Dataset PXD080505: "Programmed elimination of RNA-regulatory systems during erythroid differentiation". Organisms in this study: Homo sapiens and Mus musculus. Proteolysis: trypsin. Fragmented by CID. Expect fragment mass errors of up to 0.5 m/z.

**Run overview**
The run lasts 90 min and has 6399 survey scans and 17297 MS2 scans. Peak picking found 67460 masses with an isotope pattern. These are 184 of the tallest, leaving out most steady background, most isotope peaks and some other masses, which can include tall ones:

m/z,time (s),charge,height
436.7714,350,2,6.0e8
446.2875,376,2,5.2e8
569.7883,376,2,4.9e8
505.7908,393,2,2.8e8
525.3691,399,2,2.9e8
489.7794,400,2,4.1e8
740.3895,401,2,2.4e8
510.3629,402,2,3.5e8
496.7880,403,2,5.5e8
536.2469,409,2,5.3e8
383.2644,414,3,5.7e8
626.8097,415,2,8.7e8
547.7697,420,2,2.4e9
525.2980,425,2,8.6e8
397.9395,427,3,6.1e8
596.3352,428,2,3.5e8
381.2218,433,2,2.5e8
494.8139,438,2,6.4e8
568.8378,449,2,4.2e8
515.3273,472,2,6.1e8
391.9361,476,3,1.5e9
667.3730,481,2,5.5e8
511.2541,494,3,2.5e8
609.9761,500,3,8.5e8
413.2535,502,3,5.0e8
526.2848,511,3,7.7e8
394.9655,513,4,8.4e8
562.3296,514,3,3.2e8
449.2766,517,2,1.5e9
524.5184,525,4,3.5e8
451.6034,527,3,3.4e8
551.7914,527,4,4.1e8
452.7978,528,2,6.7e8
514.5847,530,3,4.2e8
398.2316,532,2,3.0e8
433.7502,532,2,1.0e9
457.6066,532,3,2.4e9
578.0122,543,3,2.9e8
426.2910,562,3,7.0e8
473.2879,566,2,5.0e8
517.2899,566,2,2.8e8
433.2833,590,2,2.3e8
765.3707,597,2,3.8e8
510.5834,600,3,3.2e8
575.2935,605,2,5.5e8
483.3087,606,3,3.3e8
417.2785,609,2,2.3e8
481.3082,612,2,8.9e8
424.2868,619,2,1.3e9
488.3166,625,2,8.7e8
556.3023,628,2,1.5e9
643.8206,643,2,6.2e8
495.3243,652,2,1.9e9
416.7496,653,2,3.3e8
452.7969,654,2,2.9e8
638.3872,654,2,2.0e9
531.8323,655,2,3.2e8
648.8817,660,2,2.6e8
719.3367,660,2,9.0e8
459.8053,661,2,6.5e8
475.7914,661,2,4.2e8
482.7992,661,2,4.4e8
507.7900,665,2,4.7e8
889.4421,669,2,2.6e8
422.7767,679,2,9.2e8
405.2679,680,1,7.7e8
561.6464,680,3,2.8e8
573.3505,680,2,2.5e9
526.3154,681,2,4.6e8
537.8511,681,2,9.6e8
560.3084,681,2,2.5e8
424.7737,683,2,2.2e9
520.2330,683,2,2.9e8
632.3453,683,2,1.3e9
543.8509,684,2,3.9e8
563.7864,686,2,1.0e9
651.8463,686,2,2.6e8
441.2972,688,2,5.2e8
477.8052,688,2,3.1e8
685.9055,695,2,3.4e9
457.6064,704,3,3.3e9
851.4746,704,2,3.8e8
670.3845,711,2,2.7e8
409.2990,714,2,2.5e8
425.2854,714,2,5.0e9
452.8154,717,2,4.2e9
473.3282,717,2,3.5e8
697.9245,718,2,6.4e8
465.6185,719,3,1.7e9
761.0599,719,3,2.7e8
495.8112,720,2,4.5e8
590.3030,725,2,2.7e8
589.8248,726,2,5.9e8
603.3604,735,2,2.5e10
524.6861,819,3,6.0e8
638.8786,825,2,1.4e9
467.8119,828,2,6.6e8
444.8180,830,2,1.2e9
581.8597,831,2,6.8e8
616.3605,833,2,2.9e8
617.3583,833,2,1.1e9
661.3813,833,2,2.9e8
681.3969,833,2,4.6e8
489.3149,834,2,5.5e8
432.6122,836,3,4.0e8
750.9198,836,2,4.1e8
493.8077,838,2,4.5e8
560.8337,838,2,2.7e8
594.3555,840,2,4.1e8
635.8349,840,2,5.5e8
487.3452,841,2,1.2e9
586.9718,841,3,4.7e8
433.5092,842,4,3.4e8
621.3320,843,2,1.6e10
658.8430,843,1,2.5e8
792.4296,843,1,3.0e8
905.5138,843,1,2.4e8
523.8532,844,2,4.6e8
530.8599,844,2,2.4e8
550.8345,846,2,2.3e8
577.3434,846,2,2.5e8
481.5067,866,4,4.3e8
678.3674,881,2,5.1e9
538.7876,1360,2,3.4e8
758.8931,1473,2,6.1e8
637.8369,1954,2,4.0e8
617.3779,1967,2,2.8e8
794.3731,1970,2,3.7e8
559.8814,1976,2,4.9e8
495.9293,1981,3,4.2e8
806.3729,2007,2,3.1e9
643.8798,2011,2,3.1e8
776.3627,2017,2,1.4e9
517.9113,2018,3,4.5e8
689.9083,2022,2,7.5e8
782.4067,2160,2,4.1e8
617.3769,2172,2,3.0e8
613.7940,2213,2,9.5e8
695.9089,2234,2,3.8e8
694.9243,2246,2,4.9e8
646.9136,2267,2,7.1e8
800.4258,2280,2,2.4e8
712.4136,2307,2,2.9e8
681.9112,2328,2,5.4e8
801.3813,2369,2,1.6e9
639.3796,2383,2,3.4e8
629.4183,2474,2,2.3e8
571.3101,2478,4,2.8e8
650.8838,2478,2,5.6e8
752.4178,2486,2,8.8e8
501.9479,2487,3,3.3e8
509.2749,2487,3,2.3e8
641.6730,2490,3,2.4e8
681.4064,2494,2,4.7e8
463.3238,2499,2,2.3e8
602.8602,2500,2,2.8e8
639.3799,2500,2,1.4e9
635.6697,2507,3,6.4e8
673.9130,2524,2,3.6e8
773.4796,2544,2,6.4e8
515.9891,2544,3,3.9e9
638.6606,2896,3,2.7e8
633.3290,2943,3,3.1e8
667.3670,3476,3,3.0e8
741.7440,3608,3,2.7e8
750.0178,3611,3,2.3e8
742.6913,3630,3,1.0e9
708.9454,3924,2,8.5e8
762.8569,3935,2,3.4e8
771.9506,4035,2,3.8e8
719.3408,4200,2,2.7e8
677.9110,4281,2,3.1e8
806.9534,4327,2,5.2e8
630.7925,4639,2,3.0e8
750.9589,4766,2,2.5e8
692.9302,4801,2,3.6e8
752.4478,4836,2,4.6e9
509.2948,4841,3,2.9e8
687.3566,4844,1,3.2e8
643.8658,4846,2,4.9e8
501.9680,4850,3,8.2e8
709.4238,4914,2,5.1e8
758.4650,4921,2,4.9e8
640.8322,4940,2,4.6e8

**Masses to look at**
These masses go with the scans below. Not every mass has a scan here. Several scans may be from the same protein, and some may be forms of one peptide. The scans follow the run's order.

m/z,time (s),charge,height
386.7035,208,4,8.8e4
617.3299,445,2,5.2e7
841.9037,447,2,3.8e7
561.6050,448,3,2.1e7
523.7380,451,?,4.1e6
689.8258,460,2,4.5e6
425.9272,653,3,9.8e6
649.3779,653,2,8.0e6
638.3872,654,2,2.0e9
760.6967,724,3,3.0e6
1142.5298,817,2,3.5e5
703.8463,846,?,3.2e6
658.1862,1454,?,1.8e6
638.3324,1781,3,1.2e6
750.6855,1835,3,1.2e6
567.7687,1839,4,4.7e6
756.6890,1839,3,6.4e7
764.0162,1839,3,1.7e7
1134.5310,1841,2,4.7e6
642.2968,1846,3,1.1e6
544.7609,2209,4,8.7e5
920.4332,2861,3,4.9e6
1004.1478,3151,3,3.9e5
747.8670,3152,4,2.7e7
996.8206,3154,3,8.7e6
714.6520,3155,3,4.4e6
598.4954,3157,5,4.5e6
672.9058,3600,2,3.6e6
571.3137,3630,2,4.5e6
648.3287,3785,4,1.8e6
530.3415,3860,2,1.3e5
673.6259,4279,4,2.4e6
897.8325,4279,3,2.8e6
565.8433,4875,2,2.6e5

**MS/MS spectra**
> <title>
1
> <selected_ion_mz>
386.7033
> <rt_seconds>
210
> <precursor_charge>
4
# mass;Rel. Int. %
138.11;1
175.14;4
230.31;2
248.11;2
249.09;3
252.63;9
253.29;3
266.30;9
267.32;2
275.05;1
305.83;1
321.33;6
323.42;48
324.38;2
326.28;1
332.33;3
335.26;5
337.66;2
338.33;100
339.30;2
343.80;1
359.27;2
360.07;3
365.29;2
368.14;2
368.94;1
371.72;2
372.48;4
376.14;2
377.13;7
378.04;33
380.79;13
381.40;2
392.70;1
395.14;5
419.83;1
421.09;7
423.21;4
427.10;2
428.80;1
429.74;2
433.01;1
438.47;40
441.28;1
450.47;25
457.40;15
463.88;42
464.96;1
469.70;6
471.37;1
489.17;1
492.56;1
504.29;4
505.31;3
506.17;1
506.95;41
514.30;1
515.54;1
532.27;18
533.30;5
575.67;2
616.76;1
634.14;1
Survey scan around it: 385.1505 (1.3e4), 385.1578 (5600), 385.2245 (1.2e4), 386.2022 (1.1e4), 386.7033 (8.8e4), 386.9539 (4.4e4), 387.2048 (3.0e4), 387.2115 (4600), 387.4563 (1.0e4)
ID: HQEHHDDIK[+229.1629]R
Confidence: 0.99
Ions assigned:
y1	175.14
b2-NH3	249.09
y3++	323.42
b5++	335.26
y6+++ or b8+++	338.33
b3-H2O	377.13
y4++	380.79
b3	395.14
y5++	438.47
b7++	450.47
b9+++	457.40
a4	504.29
y6++ or b8++	506.95
b4	532.27
b4 isotope	533.30

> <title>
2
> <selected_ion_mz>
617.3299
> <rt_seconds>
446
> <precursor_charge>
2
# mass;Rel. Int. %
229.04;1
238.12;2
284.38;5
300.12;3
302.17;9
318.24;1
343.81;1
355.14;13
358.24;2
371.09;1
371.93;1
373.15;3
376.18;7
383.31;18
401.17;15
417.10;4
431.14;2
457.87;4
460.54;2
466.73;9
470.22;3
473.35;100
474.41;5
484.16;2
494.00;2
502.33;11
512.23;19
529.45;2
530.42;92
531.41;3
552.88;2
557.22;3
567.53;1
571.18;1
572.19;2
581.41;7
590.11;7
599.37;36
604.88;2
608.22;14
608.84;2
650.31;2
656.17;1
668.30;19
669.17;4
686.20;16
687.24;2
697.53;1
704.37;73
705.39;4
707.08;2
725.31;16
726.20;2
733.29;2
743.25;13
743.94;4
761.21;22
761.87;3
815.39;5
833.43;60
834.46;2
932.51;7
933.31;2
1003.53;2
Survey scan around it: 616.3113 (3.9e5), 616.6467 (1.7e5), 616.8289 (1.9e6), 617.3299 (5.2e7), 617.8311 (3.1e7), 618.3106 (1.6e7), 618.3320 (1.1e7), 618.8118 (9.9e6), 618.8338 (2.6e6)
ID: ETAVESSGPK[+229.1629]
Confidence: 0.99
Ions assigned:
b3	302.17
a4	373.15
y1	376.18
b4-H2O	383.31
b4	401.17
y7++	466.73
y2	473.35
y2 isotope	474.41
y8++ or a5	502.33
b5-H2O	512.23
y3	530.42
y3 isotope	531.41
y9++	552.88
y4-H2O or b6-H2O	599.37
precursor-H2O++	608.22
b7-H2O	686.20
b7-H2O isotope	687.24
y5	704.37
y5 isotope	705.39
b8-H2O	743.25
b8	761.21
y6-H2O	815.39
y6	833.43
y6 isotope	834.46
y7	932.51
y7 isotope	933.31

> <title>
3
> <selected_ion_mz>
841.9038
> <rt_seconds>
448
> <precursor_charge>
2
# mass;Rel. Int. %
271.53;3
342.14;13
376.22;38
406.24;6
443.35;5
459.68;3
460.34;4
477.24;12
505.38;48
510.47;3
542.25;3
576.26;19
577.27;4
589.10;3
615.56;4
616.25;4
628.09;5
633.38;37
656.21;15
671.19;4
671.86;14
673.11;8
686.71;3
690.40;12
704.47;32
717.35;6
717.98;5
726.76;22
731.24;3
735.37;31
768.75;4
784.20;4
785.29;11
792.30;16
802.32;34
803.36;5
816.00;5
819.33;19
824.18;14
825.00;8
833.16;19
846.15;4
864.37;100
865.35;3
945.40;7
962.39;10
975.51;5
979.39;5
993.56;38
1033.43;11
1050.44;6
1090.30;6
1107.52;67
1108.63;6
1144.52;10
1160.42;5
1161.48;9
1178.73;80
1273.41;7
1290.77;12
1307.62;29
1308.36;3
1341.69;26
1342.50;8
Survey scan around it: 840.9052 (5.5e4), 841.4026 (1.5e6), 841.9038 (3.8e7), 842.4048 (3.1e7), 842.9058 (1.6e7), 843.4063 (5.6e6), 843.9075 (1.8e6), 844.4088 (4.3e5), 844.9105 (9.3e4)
ID: VNQYANEC[+57.0215]AQEK[+229.1629]
Confidence: 0.99
Ions assigned:
b3	342.14
y1	376.22
a4	477.24
y2 or b4	505.38
b5	576.26
b5 isotope	577.27
y3-H2O	615.56
y3	633.38
b6	690.40
y4	704.47
y10++	735.37
y11++	792.30
b7-NH3	802.32
b7-NH3 isotope	803.36
b7	819.33
precursor-H2O++	833.16
y5	864.37
y5 isotope	865.35
b8-NH3	962.39
y6-H2O	975.51
b8	979.39
y6	993.56
b9-NH3	1033.43
b9	1050.44
y7	1107.52
y7 isotope	1108.63
b10-NH3	1161.48
y8	1178.73
b11	1307.62
y9	1341.69
y9 isotope	1342.50

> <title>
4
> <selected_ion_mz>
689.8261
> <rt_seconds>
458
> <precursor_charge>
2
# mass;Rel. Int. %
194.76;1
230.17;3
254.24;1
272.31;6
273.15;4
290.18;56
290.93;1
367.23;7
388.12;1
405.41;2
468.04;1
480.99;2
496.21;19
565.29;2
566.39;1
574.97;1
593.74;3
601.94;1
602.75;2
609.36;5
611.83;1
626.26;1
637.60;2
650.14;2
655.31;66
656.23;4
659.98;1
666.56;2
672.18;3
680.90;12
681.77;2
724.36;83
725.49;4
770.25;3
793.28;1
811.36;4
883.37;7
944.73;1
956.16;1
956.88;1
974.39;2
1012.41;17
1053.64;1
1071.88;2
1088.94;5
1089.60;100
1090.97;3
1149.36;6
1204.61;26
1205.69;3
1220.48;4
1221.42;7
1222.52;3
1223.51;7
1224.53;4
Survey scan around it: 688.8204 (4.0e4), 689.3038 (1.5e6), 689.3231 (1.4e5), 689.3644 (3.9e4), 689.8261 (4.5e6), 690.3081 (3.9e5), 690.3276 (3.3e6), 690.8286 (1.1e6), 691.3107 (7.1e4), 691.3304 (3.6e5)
ID: [+229.1629]-HEIDSYDDR
Confidence: 0.99
Ions assigned:
y2	290.18
b1	367.23
b2	496.21
b8++	602.75
b3	609.36
y5	655.31
y5 isotope	656.23
precursor-H2O++	680.90
b4	724.36
b4 isotope	725.49
y6	770.25
b5	811.36
y7	883.37
b6	974.39
y8	1012.41
b7	1089.60
b8	1204.61
b8 isotope	1205.69

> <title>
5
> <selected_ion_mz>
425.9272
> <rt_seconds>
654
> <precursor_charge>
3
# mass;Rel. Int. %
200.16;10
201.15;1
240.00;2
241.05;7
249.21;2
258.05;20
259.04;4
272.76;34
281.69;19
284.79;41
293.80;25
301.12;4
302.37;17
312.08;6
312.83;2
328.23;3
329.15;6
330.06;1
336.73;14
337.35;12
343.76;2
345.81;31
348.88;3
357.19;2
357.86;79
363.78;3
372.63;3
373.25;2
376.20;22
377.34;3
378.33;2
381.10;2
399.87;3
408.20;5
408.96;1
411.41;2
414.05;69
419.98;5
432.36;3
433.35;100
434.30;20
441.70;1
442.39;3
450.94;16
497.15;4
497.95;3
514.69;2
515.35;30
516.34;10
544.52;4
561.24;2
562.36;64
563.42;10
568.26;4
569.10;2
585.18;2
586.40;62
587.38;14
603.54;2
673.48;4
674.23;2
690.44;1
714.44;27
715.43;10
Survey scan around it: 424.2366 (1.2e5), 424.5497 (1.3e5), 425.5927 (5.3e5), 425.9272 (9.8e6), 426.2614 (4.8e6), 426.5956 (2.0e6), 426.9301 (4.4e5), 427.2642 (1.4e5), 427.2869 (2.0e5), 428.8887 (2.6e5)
ID: [+229.1629]-AITAQEGK[+229.1629]
Confidence: 0.99
Ions assigned:
y3++	281.69
b4-H2O++	284.79
b4++	293.80
b1	301.12
y4-H2O++	336.73
y4++	345.81
b5++	357.86
y1	376.20
y1 isotope	377.34
y2	433.35
y2 isotope	434.30
b7++	450.94
b3	515.35
b3 isotope	516.34
y3	562.36
y3 isotope	563.42
b4	586.40
b4 isotope	587.38
y4	690.44
b5	714.44
b5 isotope	715.43

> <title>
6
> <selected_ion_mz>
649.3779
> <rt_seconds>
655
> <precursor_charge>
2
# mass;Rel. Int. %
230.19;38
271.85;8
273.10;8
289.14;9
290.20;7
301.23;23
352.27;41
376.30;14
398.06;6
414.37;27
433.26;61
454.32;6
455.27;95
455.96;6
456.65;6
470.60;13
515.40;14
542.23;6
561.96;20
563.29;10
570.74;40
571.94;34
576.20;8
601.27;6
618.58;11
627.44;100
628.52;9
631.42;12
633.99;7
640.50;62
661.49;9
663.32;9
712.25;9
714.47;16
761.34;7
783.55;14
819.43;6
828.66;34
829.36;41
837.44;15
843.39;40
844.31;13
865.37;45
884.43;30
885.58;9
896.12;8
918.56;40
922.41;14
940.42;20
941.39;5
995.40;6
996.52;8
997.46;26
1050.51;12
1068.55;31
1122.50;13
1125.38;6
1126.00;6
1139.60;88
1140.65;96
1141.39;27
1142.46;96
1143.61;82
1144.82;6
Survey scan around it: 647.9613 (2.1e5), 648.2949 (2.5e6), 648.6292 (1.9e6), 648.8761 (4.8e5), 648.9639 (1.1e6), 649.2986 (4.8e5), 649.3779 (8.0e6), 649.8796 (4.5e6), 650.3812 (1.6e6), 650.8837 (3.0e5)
Against scan 5, this peptide measures about 21.98 Da heavier. Recurring here: that scan's b1, b3, b5, y1 and y2. Moved by the same mass: that scan's y4 to 712.25.
ID: [+229.1629]-AITAQEGK[+229.1629] with a sodium ion in place of a proton (+21.982 Da) (unlocalised)
Confidence: 0.90
Ions assigned:
a1	273.10
b1	301.23
y1	376.30
b2	414.37
y2	433.26
b3	515.40
precursor-H2O++	640.50
y4	712.25
b5	714.47
y5	783.55
a6	837.44
b6	865.37
y6	884.43
y6 isotope	885.58
b7	922.41
y7	997.46

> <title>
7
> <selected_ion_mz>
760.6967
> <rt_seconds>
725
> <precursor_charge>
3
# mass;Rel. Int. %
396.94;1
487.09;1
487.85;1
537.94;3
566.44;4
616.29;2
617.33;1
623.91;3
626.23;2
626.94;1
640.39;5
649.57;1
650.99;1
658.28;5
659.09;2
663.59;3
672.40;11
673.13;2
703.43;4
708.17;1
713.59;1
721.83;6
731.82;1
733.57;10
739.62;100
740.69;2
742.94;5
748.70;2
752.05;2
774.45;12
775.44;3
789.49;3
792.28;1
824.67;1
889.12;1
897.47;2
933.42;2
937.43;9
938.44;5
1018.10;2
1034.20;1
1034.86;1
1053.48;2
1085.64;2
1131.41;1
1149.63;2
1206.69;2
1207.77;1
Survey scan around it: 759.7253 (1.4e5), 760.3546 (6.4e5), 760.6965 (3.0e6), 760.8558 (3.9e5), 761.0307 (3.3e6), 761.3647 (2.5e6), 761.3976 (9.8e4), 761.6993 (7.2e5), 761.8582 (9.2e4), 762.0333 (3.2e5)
ID: [+229.1629]-TGQEM[+15.9949]IEDGHYASEAVAAR
Confidence: 0.99
Ions assigned:
y10++	537.94
y11++	566.44
y12++	623.91
b10-H2O++	663.59
b10++	672.40
y7	703.43
y8	774.45
b12++	789.49
y9	937.43
y9 isotope	938.44

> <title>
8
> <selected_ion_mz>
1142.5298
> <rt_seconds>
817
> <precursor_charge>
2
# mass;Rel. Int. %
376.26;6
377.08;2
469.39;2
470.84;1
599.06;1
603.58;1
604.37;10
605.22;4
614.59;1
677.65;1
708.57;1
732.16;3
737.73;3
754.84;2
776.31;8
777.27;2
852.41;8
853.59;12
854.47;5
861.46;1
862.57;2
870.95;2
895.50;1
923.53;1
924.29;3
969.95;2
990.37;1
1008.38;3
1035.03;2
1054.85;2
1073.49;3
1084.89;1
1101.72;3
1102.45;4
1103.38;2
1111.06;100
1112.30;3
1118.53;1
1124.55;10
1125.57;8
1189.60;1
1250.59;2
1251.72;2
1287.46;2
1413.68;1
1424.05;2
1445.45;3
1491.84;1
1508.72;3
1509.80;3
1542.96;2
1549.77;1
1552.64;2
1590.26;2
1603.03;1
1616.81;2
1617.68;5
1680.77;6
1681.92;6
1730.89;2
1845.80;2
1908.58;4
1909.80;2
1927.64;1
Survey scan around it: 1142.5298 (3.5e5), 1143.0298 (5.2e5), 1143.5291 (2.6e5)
ID: [+229.1629]-VC[+57.0215]DGDEENM[+15.9949]QEQLDK[+229.1629]
Confidence: 0.90
Ions assigned:
y1	376.26
y1 isotope	377.08
y3 or b3	604.37
b5	776.31
b5 isotope	777.27
y5	861.46
y10	1508.72
b11	1552.64

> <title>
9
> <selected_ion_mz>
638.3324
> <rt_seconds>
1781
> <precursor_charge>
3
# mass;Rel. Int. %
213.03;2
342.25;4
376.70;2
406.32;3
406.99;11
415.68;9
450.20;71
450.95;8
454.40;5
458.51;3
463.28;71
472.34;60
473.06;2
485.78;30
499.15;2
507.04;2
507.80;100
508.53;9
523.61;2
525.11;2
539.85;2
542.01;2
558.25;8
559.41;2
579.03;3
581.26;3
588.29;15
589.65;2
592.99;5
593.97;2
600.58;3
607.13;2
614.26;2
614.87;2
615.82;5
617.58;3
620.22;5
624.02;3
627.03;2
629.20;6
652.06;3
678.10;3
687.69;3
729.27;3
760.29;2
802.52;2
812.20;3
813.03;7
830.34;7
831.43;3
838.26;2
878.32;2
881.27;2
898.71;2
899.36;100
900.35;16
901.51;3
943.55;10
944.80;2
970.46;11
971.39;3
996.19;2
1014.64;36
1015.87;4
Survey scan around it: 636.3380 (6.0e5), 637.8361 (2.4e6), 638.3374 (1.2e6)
ID: [+229.1629]-EAAVETLAPDEPATNR
Confidence: 0.99
Ions assigned:
b6++	415.68
y8++	450.20
b7++	472.34
y9++	485.78
b8++	507.80
y5	558.25
y5 isotope	559.41
y11++	592.99
b5	729.27
b14++	813.03
b6	830.34
b6 isotope	831.43
y8	899.36
y8 isotope	900.35
b7	943.55
y9	970.46
y9 isotope	971.39
b8	1014.64

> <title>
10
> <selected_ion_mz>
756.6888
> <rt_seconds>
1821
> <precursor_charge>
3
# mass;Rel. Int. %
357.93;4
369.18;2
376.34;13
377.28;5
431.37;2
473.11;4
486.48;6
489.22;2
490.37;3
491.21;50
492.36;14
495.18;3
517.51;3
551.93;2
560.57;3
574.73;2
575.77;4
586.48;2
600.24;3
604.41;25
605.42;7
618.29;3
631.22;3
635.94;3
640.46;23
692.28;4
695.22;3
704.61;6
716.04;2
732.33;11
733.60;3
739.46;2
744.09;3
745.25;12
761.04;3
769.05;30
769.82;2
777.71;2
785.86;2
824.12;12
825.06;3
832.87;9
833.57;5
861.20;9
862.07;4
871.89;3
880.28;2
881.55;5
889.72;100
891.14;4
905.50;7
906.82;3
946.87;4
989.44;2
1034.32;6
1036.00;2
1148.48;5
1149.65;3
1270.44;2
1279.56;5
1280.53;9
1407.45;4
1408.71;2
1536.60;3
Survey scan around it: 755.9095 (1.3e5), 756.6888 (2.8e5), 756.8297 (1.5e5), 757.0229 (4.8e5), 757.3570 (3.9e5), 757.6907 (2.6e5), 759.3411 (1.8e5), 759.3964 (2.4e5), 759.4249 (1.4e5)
Against scan 8, the neutral mass is about 16.00 Da lighter. Shared peaks include that scan's y1 and y5. Moved by the same mass: that scan's b11 to 1536.60.
ID: [+229.1629]-VC[+57.0215]DGDEENMQEQLDK[+229.1629]
Confidence: 0.99
Ions assigned:
y1	376.34
y1 isotope	377.28
b2	489.22
y2	491.21
y2 isotope	492.36
b8++	574.73
y3	604.41
y3 isotope	605.42
b9++	640.46
y4	732.33
b11++	769.05
b12-H2O++ or y12-H2O++	824.12
y12++ or b12++	832.87
y5	861.20
y5 isotope	862.07
b13++	889.72
b6	905.50
b14++	946.87
y6	989.44
b7	1034.32
b8	1148.48
b8 isotope	1149.65
b9	1279.56
b10	1407.45
b11	1536.60

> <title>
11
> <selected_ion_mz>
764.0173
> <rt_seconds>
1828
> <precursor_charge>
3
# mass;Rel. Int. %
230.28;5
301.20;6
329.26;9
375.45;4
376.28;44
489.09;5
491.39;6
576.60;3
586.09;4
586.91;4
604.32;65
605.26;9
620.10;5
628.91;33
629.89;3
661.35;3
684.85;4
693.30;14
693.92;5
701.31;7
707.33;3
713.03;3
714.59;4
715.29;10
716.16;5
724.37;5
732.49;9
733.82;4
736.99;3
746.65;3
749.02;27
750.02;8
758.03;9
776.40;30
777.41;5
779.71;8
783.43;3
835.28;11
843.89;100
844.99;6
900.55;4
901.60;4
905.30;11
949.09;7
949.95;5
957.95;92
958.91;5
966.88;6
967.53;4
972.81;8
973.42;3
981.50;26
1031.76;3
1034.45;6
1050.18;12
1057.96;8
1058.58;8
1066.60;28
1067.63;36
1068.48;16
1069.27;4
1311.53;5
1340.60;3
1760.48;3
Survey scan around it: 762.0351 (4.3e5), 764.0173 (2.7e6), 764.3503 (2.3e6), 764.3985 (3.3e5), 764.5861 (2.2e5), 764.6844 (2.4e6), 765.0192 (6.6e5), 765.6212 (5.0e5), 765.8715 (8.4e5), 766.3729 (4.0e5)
ID: unidentified

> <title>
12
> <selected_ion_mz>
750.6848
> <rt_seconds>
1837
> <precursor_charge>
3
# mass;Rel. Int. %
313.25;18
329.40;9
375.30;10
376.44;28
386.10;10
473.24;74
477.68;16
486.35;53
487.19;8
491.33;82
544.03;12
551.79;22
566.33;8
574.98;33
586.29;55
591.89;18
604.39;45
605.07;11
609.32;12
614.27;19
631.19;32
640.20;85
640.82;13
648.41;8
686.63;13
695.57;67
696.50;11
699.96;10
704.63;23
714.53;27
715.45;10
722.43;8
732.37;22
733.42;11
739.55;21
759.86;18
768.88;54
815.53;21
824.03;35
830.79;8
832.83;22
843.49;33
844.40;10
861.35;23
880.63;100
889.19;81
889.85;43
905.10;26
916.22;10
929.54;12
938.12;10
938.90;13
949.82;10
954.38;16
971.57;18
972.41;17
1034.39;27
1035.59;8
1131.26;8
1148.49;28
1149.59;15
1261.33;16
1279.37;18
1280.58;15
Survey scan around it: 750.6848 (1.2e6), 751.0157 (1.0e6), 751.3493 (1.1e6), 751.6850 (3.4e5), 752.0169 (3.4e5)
Compared with scan 10, this peptide measures about 18.01 Da lighter. Shared peaks include scan 10's b7, b8, b8++, b9, b9++, b11++ and y1. Moved by the same mass, divided by the ion's charge: scan 10's b14++ to 938.12, y2 to 473.24, y3 to 586.29, y4 to 714.53, y5 to 843.49.
ID: [+229.1629]-VC[+57.0215]DGDEENMQEQLD[-18.0106]K[+229.1629]
Confidence: 0.75
Could also be: [+229.1629]-VC[+57.0215]DGDEENMQE[-18.0106]QLDK[+229.1629], probability 0.10
Localization is not certain.
Ions assigned (best match):
b1	329.40
y1	376.44
y2	473.24
y6++	486.35
y7++	551.79
b8++	574.98
y3	586.29
b3	604.39
b9-H2O++	631.19
b9++	640.20
b10-H2O++	695.57
b10++	704.63
y4	714.53
y4 isotope	715.45
b11-H2O++	759.86
b11++	768.88
y12++	824.03
b12++	832.83
y5	843.49
y5 isotope	844.40
b13-H2O++	880.63
b13++	889.19
b14++	938.12
y6	971.57
b7	1034.39
b7 isotope	1035.59
b8	1148.49
b8 isotope	1149.59
b9	1279.37

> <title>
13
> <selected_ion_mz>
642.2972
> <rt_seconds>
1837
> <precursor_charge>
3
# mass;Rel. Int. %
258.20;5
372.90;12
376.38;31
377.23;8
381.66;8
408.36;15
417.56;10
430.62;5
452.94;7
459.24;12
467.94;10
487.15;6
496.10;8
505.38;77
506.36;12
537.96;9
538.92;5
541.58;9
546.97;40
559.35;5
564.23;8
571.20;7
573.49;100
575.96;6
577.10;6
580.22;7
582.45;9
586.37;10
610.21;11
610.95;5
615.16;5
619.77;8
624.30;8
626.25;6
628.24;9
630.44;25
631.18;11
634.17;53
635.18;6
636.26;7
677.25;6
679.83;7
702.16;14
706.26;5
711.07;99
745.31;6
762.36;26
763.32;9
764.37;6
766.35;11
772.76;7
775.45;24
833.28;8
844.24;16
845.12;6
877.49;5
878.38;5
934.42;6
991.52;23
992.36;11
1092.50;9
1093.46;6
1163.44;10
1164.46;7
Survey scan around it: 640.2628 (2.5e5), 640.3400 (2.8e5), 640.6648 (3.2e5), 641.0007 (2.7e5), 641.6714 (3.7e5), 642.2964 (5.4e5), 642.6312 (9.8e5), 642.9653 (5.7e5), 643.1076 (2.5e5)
ID: HDDFEEAFTAQEEK[+229.1629]
Confidence: 0.99
Ions assigned:
b4++	258.20
y1	376.38
y1 isotope	377.23
y4++	381.66
y5++	417.56
y6++	467.94
b8++	496.10
y2	505.38
y2 isotope	506.36
b9-H2O++	537.96
y7++	541.58
b9++	546.97
b10-H2O++	573.49
b10++	582.45
b5-H2O	626.25
y3	634.17
y3 isotope	635.18
b12++	711.07
y4	762.36
y4 isotope	763.32
b13-H2O++	766.35
b13++	775.45
y5	833.28
b7	844.24
b7 isotope	845.12
y6	934.42
b8	991.52
b8 isotope	992.36
b9	1092.50
b9 isotope	1093.46
b10	1163.44
b10 isotope	1164.46

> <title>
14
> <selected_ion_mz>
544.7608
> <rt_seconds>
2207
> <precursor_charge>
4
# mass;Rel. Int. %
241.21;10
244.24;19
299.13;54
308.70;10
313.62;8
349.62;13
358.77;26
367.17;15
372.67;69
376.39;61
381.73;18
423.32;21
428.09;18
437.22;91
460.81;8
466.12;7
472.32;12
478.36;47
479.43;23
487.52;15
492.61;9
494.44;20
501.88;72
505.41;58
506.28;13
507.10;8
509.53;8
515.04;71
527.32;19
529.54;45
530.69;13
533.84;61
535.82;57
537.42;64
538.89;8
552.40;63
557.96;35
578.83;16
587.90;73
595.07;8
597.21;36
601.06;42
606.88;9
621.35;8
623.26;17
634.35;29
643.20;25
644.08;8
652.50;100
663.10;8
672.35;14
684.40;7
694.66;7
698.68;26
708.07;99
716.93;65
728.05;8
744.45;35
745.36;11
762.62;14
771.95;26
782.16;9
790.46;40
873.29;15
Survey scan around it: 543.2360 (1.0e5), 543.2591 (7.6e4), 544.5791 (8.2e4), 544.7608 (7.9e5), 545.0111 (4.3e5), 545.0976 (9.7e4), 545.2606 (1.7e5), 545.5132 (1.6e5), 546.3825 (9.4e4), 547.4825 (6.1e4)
ID: not identified

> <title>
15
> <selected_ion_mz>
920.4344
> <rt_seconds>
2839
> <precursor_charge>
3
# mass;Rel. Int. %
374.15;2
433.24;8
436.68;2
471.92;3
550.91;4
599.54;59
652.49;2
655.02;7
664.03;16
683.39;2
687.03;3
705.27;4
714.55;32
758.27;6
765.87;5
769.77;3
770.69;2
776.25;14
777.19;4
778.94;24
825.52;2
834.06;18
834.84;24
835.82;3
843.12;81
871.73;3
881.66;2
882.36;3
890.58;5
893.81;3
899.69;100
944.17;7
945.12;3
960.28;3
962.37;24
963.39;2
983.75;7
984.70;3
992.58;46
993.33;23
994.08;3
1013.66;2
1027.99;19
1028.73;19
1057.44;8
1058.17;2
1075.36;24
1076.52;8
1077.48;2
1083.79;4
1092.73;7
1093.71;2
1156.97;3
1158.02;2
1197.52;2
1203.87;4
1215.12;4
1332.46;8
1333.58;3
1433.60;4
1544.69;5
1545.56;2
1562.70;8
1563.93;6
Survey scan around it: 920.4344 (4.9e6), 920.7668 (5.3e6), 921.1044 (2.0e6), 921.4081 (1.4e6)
ID: DSEDEEAWIQETEPSAASTHLGK[+229.1629]
Confidence: 0.99
Ions assigned:
y2	433.24
y7++	471.92
y9++	550.91
y10++	599.54
y11++	664.03
y4	683.39
b6	705.27
y12++	714.55
b7-H2O	758.27
b7	776.25
b7 isotope	777.19
y13++	778.94
y14-H2O++	834.06
y14++	843.12
y15-H2O++	890.58
y15++	899.69
b8	962.37
b8 isotope	963.39
y16++	992.58
y8	1013.66
y17++	1027.99
b9-H2O	1057.44
b9	1075.36
b9 isotope	1076.52
y18++	1092.73
y19++	1156.97
y10	1197.52
b11	1332.46
b11 isotope	1333.58
b12	1433.60
b13	1562.70

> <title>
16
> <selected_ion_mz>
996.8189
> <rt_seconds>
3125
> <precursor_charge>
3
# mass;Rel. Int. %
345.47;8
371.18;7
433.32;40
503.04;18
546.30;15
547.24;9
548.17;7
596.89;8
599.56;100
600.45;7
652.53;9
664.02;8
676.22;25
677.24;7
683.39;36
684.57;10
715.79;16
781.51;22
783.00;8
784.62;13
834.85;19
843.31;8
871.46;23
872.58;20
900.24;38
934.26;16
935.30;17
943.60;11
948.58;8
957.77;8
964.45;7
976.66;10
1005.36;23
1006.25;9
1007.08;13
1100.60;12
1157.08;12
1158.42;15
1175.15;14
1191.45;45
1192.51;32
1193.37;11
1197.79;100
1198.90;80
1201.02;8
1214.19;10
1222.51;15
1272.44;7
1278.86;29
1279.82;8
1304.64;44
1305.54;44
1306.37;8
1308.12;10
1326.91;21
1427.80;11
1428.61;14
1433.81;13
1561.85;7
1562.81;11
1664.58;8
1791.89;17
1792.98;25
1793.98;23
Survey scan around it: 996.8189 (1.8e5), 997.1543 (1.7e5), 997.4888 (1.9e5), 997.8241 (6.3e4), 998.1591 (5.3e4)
Compared with scan 15, this peptide measures about 229.15 Da heavier. The peaks in common include that scan's y2, y4, y10, y10++, y11++, y14++ and y19++. Moved by the same mass: scan 15's b6 to 934.26, b7 to 1005.36, b8 to 1191.45, b9 to 1304.64, b11 to 1561.85.
ID: [+229.1629]-DSEDEEAWIQETEPSAASTHLGK[+229.1629]
Confidence: 0.99
Ions assigned:
y2	433.32
y3	546.30
y10++	599.56
y11++	664.02
b4	676.22
b4 isotope	677.24
y4	683.39
y4 isotope	684.57
b11++	781.51
y5	784.62
y14++	843.31
y6	871.46
b6	934.26
b7	1005.36
b7 isotope	1006.25
y9	1100.60
y19++	1157.08
b8	1191.45
b8 isotope	1192.51
y10	1197.79
y10 isotope	1198.90
b20++	1222.51
b21++ or y21++	1278.86
b9	1304.64
b9 isotope	1305.54
y11	1326.91
y12	1427.80
b11	1561.85
b13	1791.89

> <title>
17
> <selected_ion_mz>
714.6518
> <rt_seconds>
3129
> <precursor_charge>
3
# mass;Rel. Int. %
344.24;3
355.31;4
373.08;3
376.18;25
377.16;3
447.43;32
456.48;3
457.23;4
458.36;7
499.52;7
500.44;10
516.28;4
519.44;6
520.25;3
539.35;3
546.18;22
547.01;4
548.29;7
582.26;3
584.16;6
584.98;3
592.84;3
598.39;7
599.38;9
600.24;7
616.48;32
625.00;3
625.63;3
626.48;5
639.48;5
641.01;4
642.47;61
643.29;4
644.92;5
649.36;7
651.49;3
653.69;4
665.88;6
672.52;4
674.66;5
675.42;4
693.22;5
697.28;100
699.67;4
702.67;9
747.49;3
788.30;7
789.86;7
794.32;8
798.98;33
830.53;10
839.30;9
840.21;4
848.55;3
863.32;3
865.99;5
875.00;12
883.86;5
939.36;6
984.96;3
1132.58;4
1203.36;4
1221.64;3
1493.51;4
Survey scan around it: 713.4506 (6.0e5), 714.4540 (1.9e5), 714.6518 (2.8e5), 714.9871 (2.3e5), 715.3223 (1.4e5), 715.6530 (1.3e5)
ID: [+42.0106]-MENEFTYEDYETTAK[+229.1629]
Confidence: 0.99
Ions assigned:
y1	376.18
y1 isotope	377.16
y2	447.43
b4	546.18
b4 isotope	547.01
y3	548.29
y4	649.36
b5	693.22
b6	794.32
y11++	798.98
b13-H2O++	839.30
y12++	863.32
b14-H2O++	875.00
b14++	883.86
b7-H2O	939.36
y14++	984.96
b11	1493.51

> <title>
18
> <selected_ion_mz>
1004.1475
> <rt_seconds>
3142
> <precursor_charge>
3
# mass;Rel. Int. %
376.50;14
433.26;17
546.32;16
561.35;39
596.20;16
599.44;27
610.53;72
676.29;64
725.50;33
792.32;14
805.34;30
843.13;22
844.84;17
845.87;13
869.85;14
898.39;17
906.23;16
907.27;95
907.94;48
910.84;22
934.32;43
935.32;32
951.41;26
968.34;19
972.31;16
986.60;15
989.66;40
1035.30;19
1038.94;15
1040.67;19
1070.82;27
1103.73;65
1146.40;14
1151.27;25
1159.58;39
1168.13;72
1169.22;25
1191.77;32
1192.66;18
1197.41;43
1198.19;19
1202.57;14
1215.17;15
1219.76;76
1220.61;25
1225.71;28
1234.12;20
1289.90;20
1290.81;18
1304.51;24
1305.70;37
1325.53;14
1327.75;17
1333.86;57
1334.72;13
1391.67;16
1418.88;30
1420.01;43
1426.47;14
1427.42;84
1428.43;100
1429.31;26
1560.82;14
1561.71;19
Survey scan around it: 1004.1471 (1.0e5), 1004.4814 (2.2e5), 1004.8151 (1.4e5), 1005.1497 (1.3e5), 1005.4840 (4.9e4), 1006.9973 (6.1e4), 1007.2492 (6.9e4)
Compared with scan 16, this peptide measures about 21.99 Da heavier. Shared peaks include scan 16's b4, b6, b9, y2, y3, y10 and y10++. Moved by the same mass, divided by the ion's charge: that scan's b11++ to 792.32, y19++ to 1168.13.
ID: [+229.1629]-DSEDEEAWIQETEPSAASTHLGK[+229.1629] plus a sodium ion in place of a proton (+21.982 Da), site not determined
Confidence: 0.90
Ions assigned:
y1	376.50
y2	433.26
y3	546.32
b3	561.35
y10++	599.44
b4	676.29
b11++	792.32
b5	805.34
b12++	843.13
b13-H2O++	898.39
b13++	907.27
y15++	910.84
b6	934.32
b6 isotope	935.32
b16++	1035.30
y17++	1038.94
b17++	1070.82
y18++	1103.73
y19++	1168.13
y10	1197.41
y20++	1225.71
b21++ or y21++	1289.90
b9	1304.51
y22++	1333.86
y13-NH3	1561.71

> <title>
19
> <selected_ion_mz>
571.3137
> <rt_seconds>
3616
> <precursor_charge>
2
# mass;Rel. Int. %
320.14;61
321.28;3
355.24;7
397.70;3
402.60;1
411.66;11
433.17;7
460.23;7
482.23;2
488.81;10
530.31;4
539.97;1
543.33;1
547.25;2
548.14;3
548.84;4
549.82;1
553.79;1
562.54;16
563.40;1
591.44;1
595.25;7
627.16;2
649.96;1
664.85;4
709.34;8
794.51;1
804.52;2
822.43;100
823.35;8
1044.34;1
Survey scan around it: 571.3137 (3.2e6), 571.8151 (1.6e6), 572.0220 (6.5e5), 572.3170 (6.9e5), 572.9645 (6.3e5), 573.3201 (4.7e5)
ID: [+229.1629]-DHINLPGF
Confidence: 0.99
Ions assigned:
y3	320.14
b4++	355.24
b5++	411.66
y4	433.17
b6++	460.23
b2	482.23
b7++	488.81
y5-NH3	530.31
precursor-H2O++	562.54
b3	595.25
b4	709.34
b5-H2O	804.52
b5	822.43
b5 isotope	823.35

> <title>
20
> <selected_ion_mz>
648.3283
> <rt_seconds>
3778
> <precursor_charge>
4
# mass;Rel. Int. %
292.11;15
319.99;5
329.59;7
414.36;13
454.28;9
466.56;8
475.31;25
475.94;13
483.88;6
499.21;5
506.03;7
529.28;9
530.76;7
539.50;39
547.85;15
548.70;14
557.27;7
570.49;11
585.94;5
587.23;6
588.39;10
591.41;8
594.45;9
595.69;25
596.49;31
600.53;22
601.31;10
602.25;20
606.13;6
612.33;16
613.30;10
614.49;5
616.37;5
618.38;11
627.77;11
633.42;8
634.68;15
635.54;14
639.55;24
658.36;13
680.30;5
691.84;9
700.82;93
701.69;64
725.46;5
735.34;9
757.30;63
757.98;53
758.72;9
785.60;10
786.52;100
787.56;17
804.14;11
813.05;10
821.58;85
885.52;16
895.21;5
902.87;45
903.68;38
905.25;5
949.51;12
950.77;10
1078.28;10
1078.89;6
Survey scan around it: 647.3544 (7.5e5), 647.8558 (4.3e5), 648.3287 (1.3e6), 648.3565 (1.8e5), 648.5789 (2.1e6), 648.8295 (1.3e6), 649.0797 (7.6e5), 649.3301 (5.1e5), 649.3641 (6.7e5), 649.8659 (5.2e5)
ID: [+229.1629]-LADEQYQLLSSAHAVEM[+15.9949]FHR
Confidence: 0.99
Ions assigned:
b2	414.36
b3	529.28
b7++	539.50
y9++	557.27
y4	606.13
b4	658.36
y12++	700.82
y5	735.34
y13++	757.30
b5	786.52
b5 isotope	787.56
y14++	821.58
y15++	902.87
y7	905.25
b6	949.51

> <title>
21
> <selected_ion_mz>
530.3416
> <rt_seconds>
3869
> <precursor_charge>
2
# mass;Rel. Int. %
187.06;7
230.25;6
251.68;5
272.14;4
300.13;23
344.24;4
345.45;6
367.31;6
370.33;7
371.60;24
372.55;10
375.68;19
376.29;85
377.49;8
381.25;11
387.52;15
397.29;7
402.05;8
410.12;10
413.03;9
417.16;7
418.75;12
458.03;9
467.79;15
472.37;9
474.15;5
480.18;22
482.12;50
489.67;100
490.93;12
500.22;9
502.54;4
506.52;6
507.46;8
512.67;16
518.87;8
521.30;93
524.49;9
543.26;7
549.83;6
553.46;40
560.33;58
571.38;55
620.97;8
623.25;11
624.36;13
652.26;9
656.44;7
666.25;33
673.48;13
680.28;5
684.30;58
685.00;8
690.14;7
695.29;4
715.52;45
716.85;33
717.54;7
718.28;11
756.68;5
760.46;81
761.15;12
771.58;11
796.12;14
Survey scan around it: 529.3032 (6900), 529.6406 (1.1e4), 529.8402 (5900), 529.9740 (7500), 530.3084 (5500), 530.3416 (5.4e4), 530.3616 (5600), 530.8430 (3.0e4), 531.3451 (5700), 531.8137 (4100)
ID: LWSLALK[+229.1629]
Confidence: 0.99
Ions assigned:
a2	272.14
b2	300.13
y1	376.29
y2-NH3 or a4	472.37
b4	500.22
precursor-H2O++	521.30
y3	560.33
b5	571.38
y4	673.48
b6	684.30
y5	760.46

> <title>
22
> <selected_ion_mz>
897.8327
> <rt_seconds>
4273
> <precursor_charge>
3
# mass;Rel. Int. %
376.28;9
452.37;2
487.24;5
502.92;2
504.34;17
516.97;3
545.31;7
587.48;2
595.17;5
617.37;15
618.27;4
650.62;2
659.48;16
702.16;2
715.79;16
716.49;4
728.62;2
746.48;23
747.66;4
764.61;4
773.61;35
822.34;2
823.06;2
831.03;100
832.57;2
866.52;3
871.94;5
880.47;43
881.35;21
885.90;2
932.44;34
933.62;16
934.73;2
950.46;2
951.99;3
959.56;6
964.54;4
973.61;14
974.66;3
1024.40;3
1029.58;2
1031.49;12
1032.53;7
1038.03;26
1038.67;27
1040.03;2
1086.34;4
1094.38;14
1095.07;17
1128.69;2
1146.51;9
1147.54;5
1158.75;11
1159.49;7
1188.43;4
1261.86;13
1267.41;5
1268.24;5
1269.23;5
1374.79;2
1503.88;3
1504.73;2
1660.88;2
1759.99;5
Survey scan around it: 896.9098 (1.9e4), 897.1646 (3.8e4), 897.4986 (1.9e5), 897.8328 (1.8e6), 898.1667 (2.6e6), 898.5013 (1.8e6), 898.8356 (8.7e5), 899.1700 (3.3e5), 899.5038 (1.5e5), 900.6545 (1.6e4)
ID: [+229.1629]-K[+229.1629]TENTGVELDDVWELQK[+229.1629]
Confidence: 0.99
Ions assigned:
y1	376.28
y2-NH3	487.24
y2	504.34
b6++	545.31
b1	587.48
y3	617.37
y3 isotope	618.27
b8++	659.48
b9++	715.79
y4	746.48
y4 isotope	747.66
b10-H2O++	764.61
b10++	773.61
b12++	880.47
y5	932.44
y5 isotope	933.62
b13-H2O++	964.54
b13++	973.61
y6	1031.49
b14++	1038.03
b15++	1095.07
y7	1146.51
y7 isotope	1147.54
b16++	1158.75
y8	1261.86
y9	1374.79
y10	1503.88
y10 isotope	1504.73
b11	1660.88
b12	1759.99

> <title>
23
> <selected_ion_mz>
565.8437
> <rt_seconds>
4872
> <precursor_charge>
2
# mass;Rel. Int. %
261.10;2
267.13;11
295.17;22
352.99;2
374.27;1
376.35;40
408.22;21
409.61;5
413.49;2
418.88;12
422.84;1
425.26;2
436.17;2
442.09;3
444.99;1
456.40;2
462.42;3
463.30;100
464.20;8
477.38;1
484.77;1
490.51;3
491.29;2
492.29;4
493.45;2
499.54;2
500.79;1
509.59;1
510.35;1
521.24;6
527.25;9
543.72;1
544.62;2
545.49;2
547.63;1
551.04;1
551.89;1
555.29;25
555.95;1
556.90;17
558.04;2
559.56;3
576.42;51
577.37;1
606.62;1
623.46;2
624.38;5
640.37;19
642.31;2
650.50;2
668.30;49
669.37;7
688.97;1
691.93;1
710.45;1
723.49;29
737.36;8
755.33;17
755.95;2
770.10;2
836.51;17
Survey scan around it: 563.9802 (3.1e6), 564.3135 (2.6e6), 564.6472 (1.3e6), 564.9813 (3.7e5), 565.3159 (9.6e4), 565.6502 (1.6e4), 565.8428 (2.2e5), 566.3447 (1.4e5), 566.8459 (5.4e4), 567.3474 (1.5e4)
ID: FFLFLSK[+229.1629]
Confidence: 0.99
Ions assigned:
a2	267.13
b2	295.17
y1	376.35
b3	408.22
y5++	418.88
y2	463.30
y2 isotope	464.20
y6++	492.29
a4	527.25
b4	555.29
precursor-H2O++	556.90
y3	576.42
y3 isotope	577.37
a5	640.37
b5	668.30
b5 isotope	669.37
y4	723.49
b6-H2O	737.36
b6	755.33
y5	836.51

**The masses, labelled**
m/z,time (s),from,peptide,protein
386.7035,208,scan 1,HQEHHDDIK[+229.1629]R,Spta1
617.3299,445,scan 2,ETAVESSGPK[+229.1629],Spta1
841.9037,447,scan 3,VNQYANEC[+57.0215]AQEK[+229.1629],Spta1
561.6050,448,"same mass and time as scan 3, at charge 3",VNQYANEC[+57.0215]AQEK[+229.1629],Spta1
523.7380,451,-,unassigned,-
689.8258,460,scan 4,[+229.1629]-HEIDSYDDR,Spta1
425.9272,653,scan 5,[+229.1629]-AITAQEGK[+229.1629],Spta1
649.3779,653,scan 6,[+229.1629]-AITAQEGK[+229.1629] with a sodium ion in place of a proton (+21.982 Da) (unlocalised),Spta1
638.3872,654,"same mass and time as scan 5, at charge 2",[+229.1629]-AITAQEGK[+229.1629],Spta1
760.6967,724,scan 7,[+229.1629]-TGQEM[+15.9949]IEDGHYASEAVAAR,Spta1
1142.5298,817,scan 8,[+229.1629]-VC[+57.0215]DGDEENM[+15.9949]QEQLDK[+229.1629],Spta1
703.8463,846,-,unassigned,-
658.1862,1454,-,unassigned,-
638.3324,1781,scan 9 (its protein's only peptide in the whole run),[+229.1629]-EAAVETLAPDEPATNR,Tusc1 (rests on one peptide)
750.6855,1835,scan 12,[+229.1629]-VC[+57.0215]DGDEENMQEQLD[-18.0106]K[+229.1629] (site uncertain),Spta1
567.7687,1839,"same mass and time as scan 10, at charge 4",[+229.1629]-VC[+57.0215]DGDEENMQEQLDK[+229.1629],Spta1
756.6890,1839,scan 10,[+229.1629]-VC[+57.0215]DGDEENMQEQLDK[+229.1629],Spta1
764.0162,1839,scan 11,unassigned,-
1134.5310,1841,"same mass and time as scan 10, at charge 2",[+229.1629]-VC[+57.0215]DGDEENMQEQLDK[+229.1629],Spta1
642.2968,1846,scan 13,HDDFEEAFTAQEEK[+229.1629],Spta1
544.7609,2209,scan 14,unassigned,-
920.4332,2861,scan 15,DSEDEEAWIQETEPSAASTHLGK[+229.1629],Spta1
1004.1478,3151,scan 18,"[+229.1629]-DSEDEEAWIQETEPSAASTHLGK[+229.1629] and a sodium ion in place of a proton (+21.982 Da), position not fixed by the fragments",Spta1
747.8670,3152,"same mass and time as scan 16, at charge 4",[+229.1629]-DSEDEEAWIQETEPSAASTHLGK[+229.1629],Spta1
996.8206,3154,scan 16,[+229.1629]-DSEDEEAWIQETEPSAASTHLGK[+229.1629],Spta1
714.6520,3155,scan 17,[+42.0106]-MENEFTYEDYETTAK[+229.1629],Pnp
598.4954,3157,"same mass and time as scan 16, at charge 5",[+229.1629]-DSEDEEAWIQETEPSAASTHLGK[+229.1629],Spta1
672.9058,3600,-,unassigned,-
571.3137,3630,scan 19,[+229.1629]-DHINLPGF,Pnp
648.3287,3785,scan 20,[+229.1629]-LADEQYQLLSSAHAVEM[+15.9949]FHR,Spta1
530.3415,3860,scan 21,LWSLALK[+229.1629],Spta1
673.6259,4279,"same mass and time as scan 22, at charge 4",[+229.1629]-K[+229.1629]TENTGVELDDVWELQK[+229.1629],Spta1
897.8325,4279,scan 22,[+229.1629]-K[+229.1629]TENTGVELDDVWELQK[+229.1629],Spta1
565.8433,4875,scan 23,FFLFLSK[+229.1629],Spta1

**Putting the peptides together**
- Scans 1, 2, 3, 4, 5, 6, 7, 8, 10, 12, 13, 15, 16, 18, 20, 21, 22 and 23: 13 peptides of Spectrin alpha chain, erythrocytic 1 (Spta1, P08032). These scans cover residues 6-15, 215-226, 247-253, 415-423, 516-529, 641-659, 799-821, 1100-1116, 1169-1188, 1289-1295, 1329-1338, 1440-1447 and 1568-1582 of its 2415 residues.
- Scans 17 and 19: 2 peptides of Purine nucleoside phosphorylase (Pnp, P23492). These scans cover residues 1-15 and 134-141 of its 289 residues.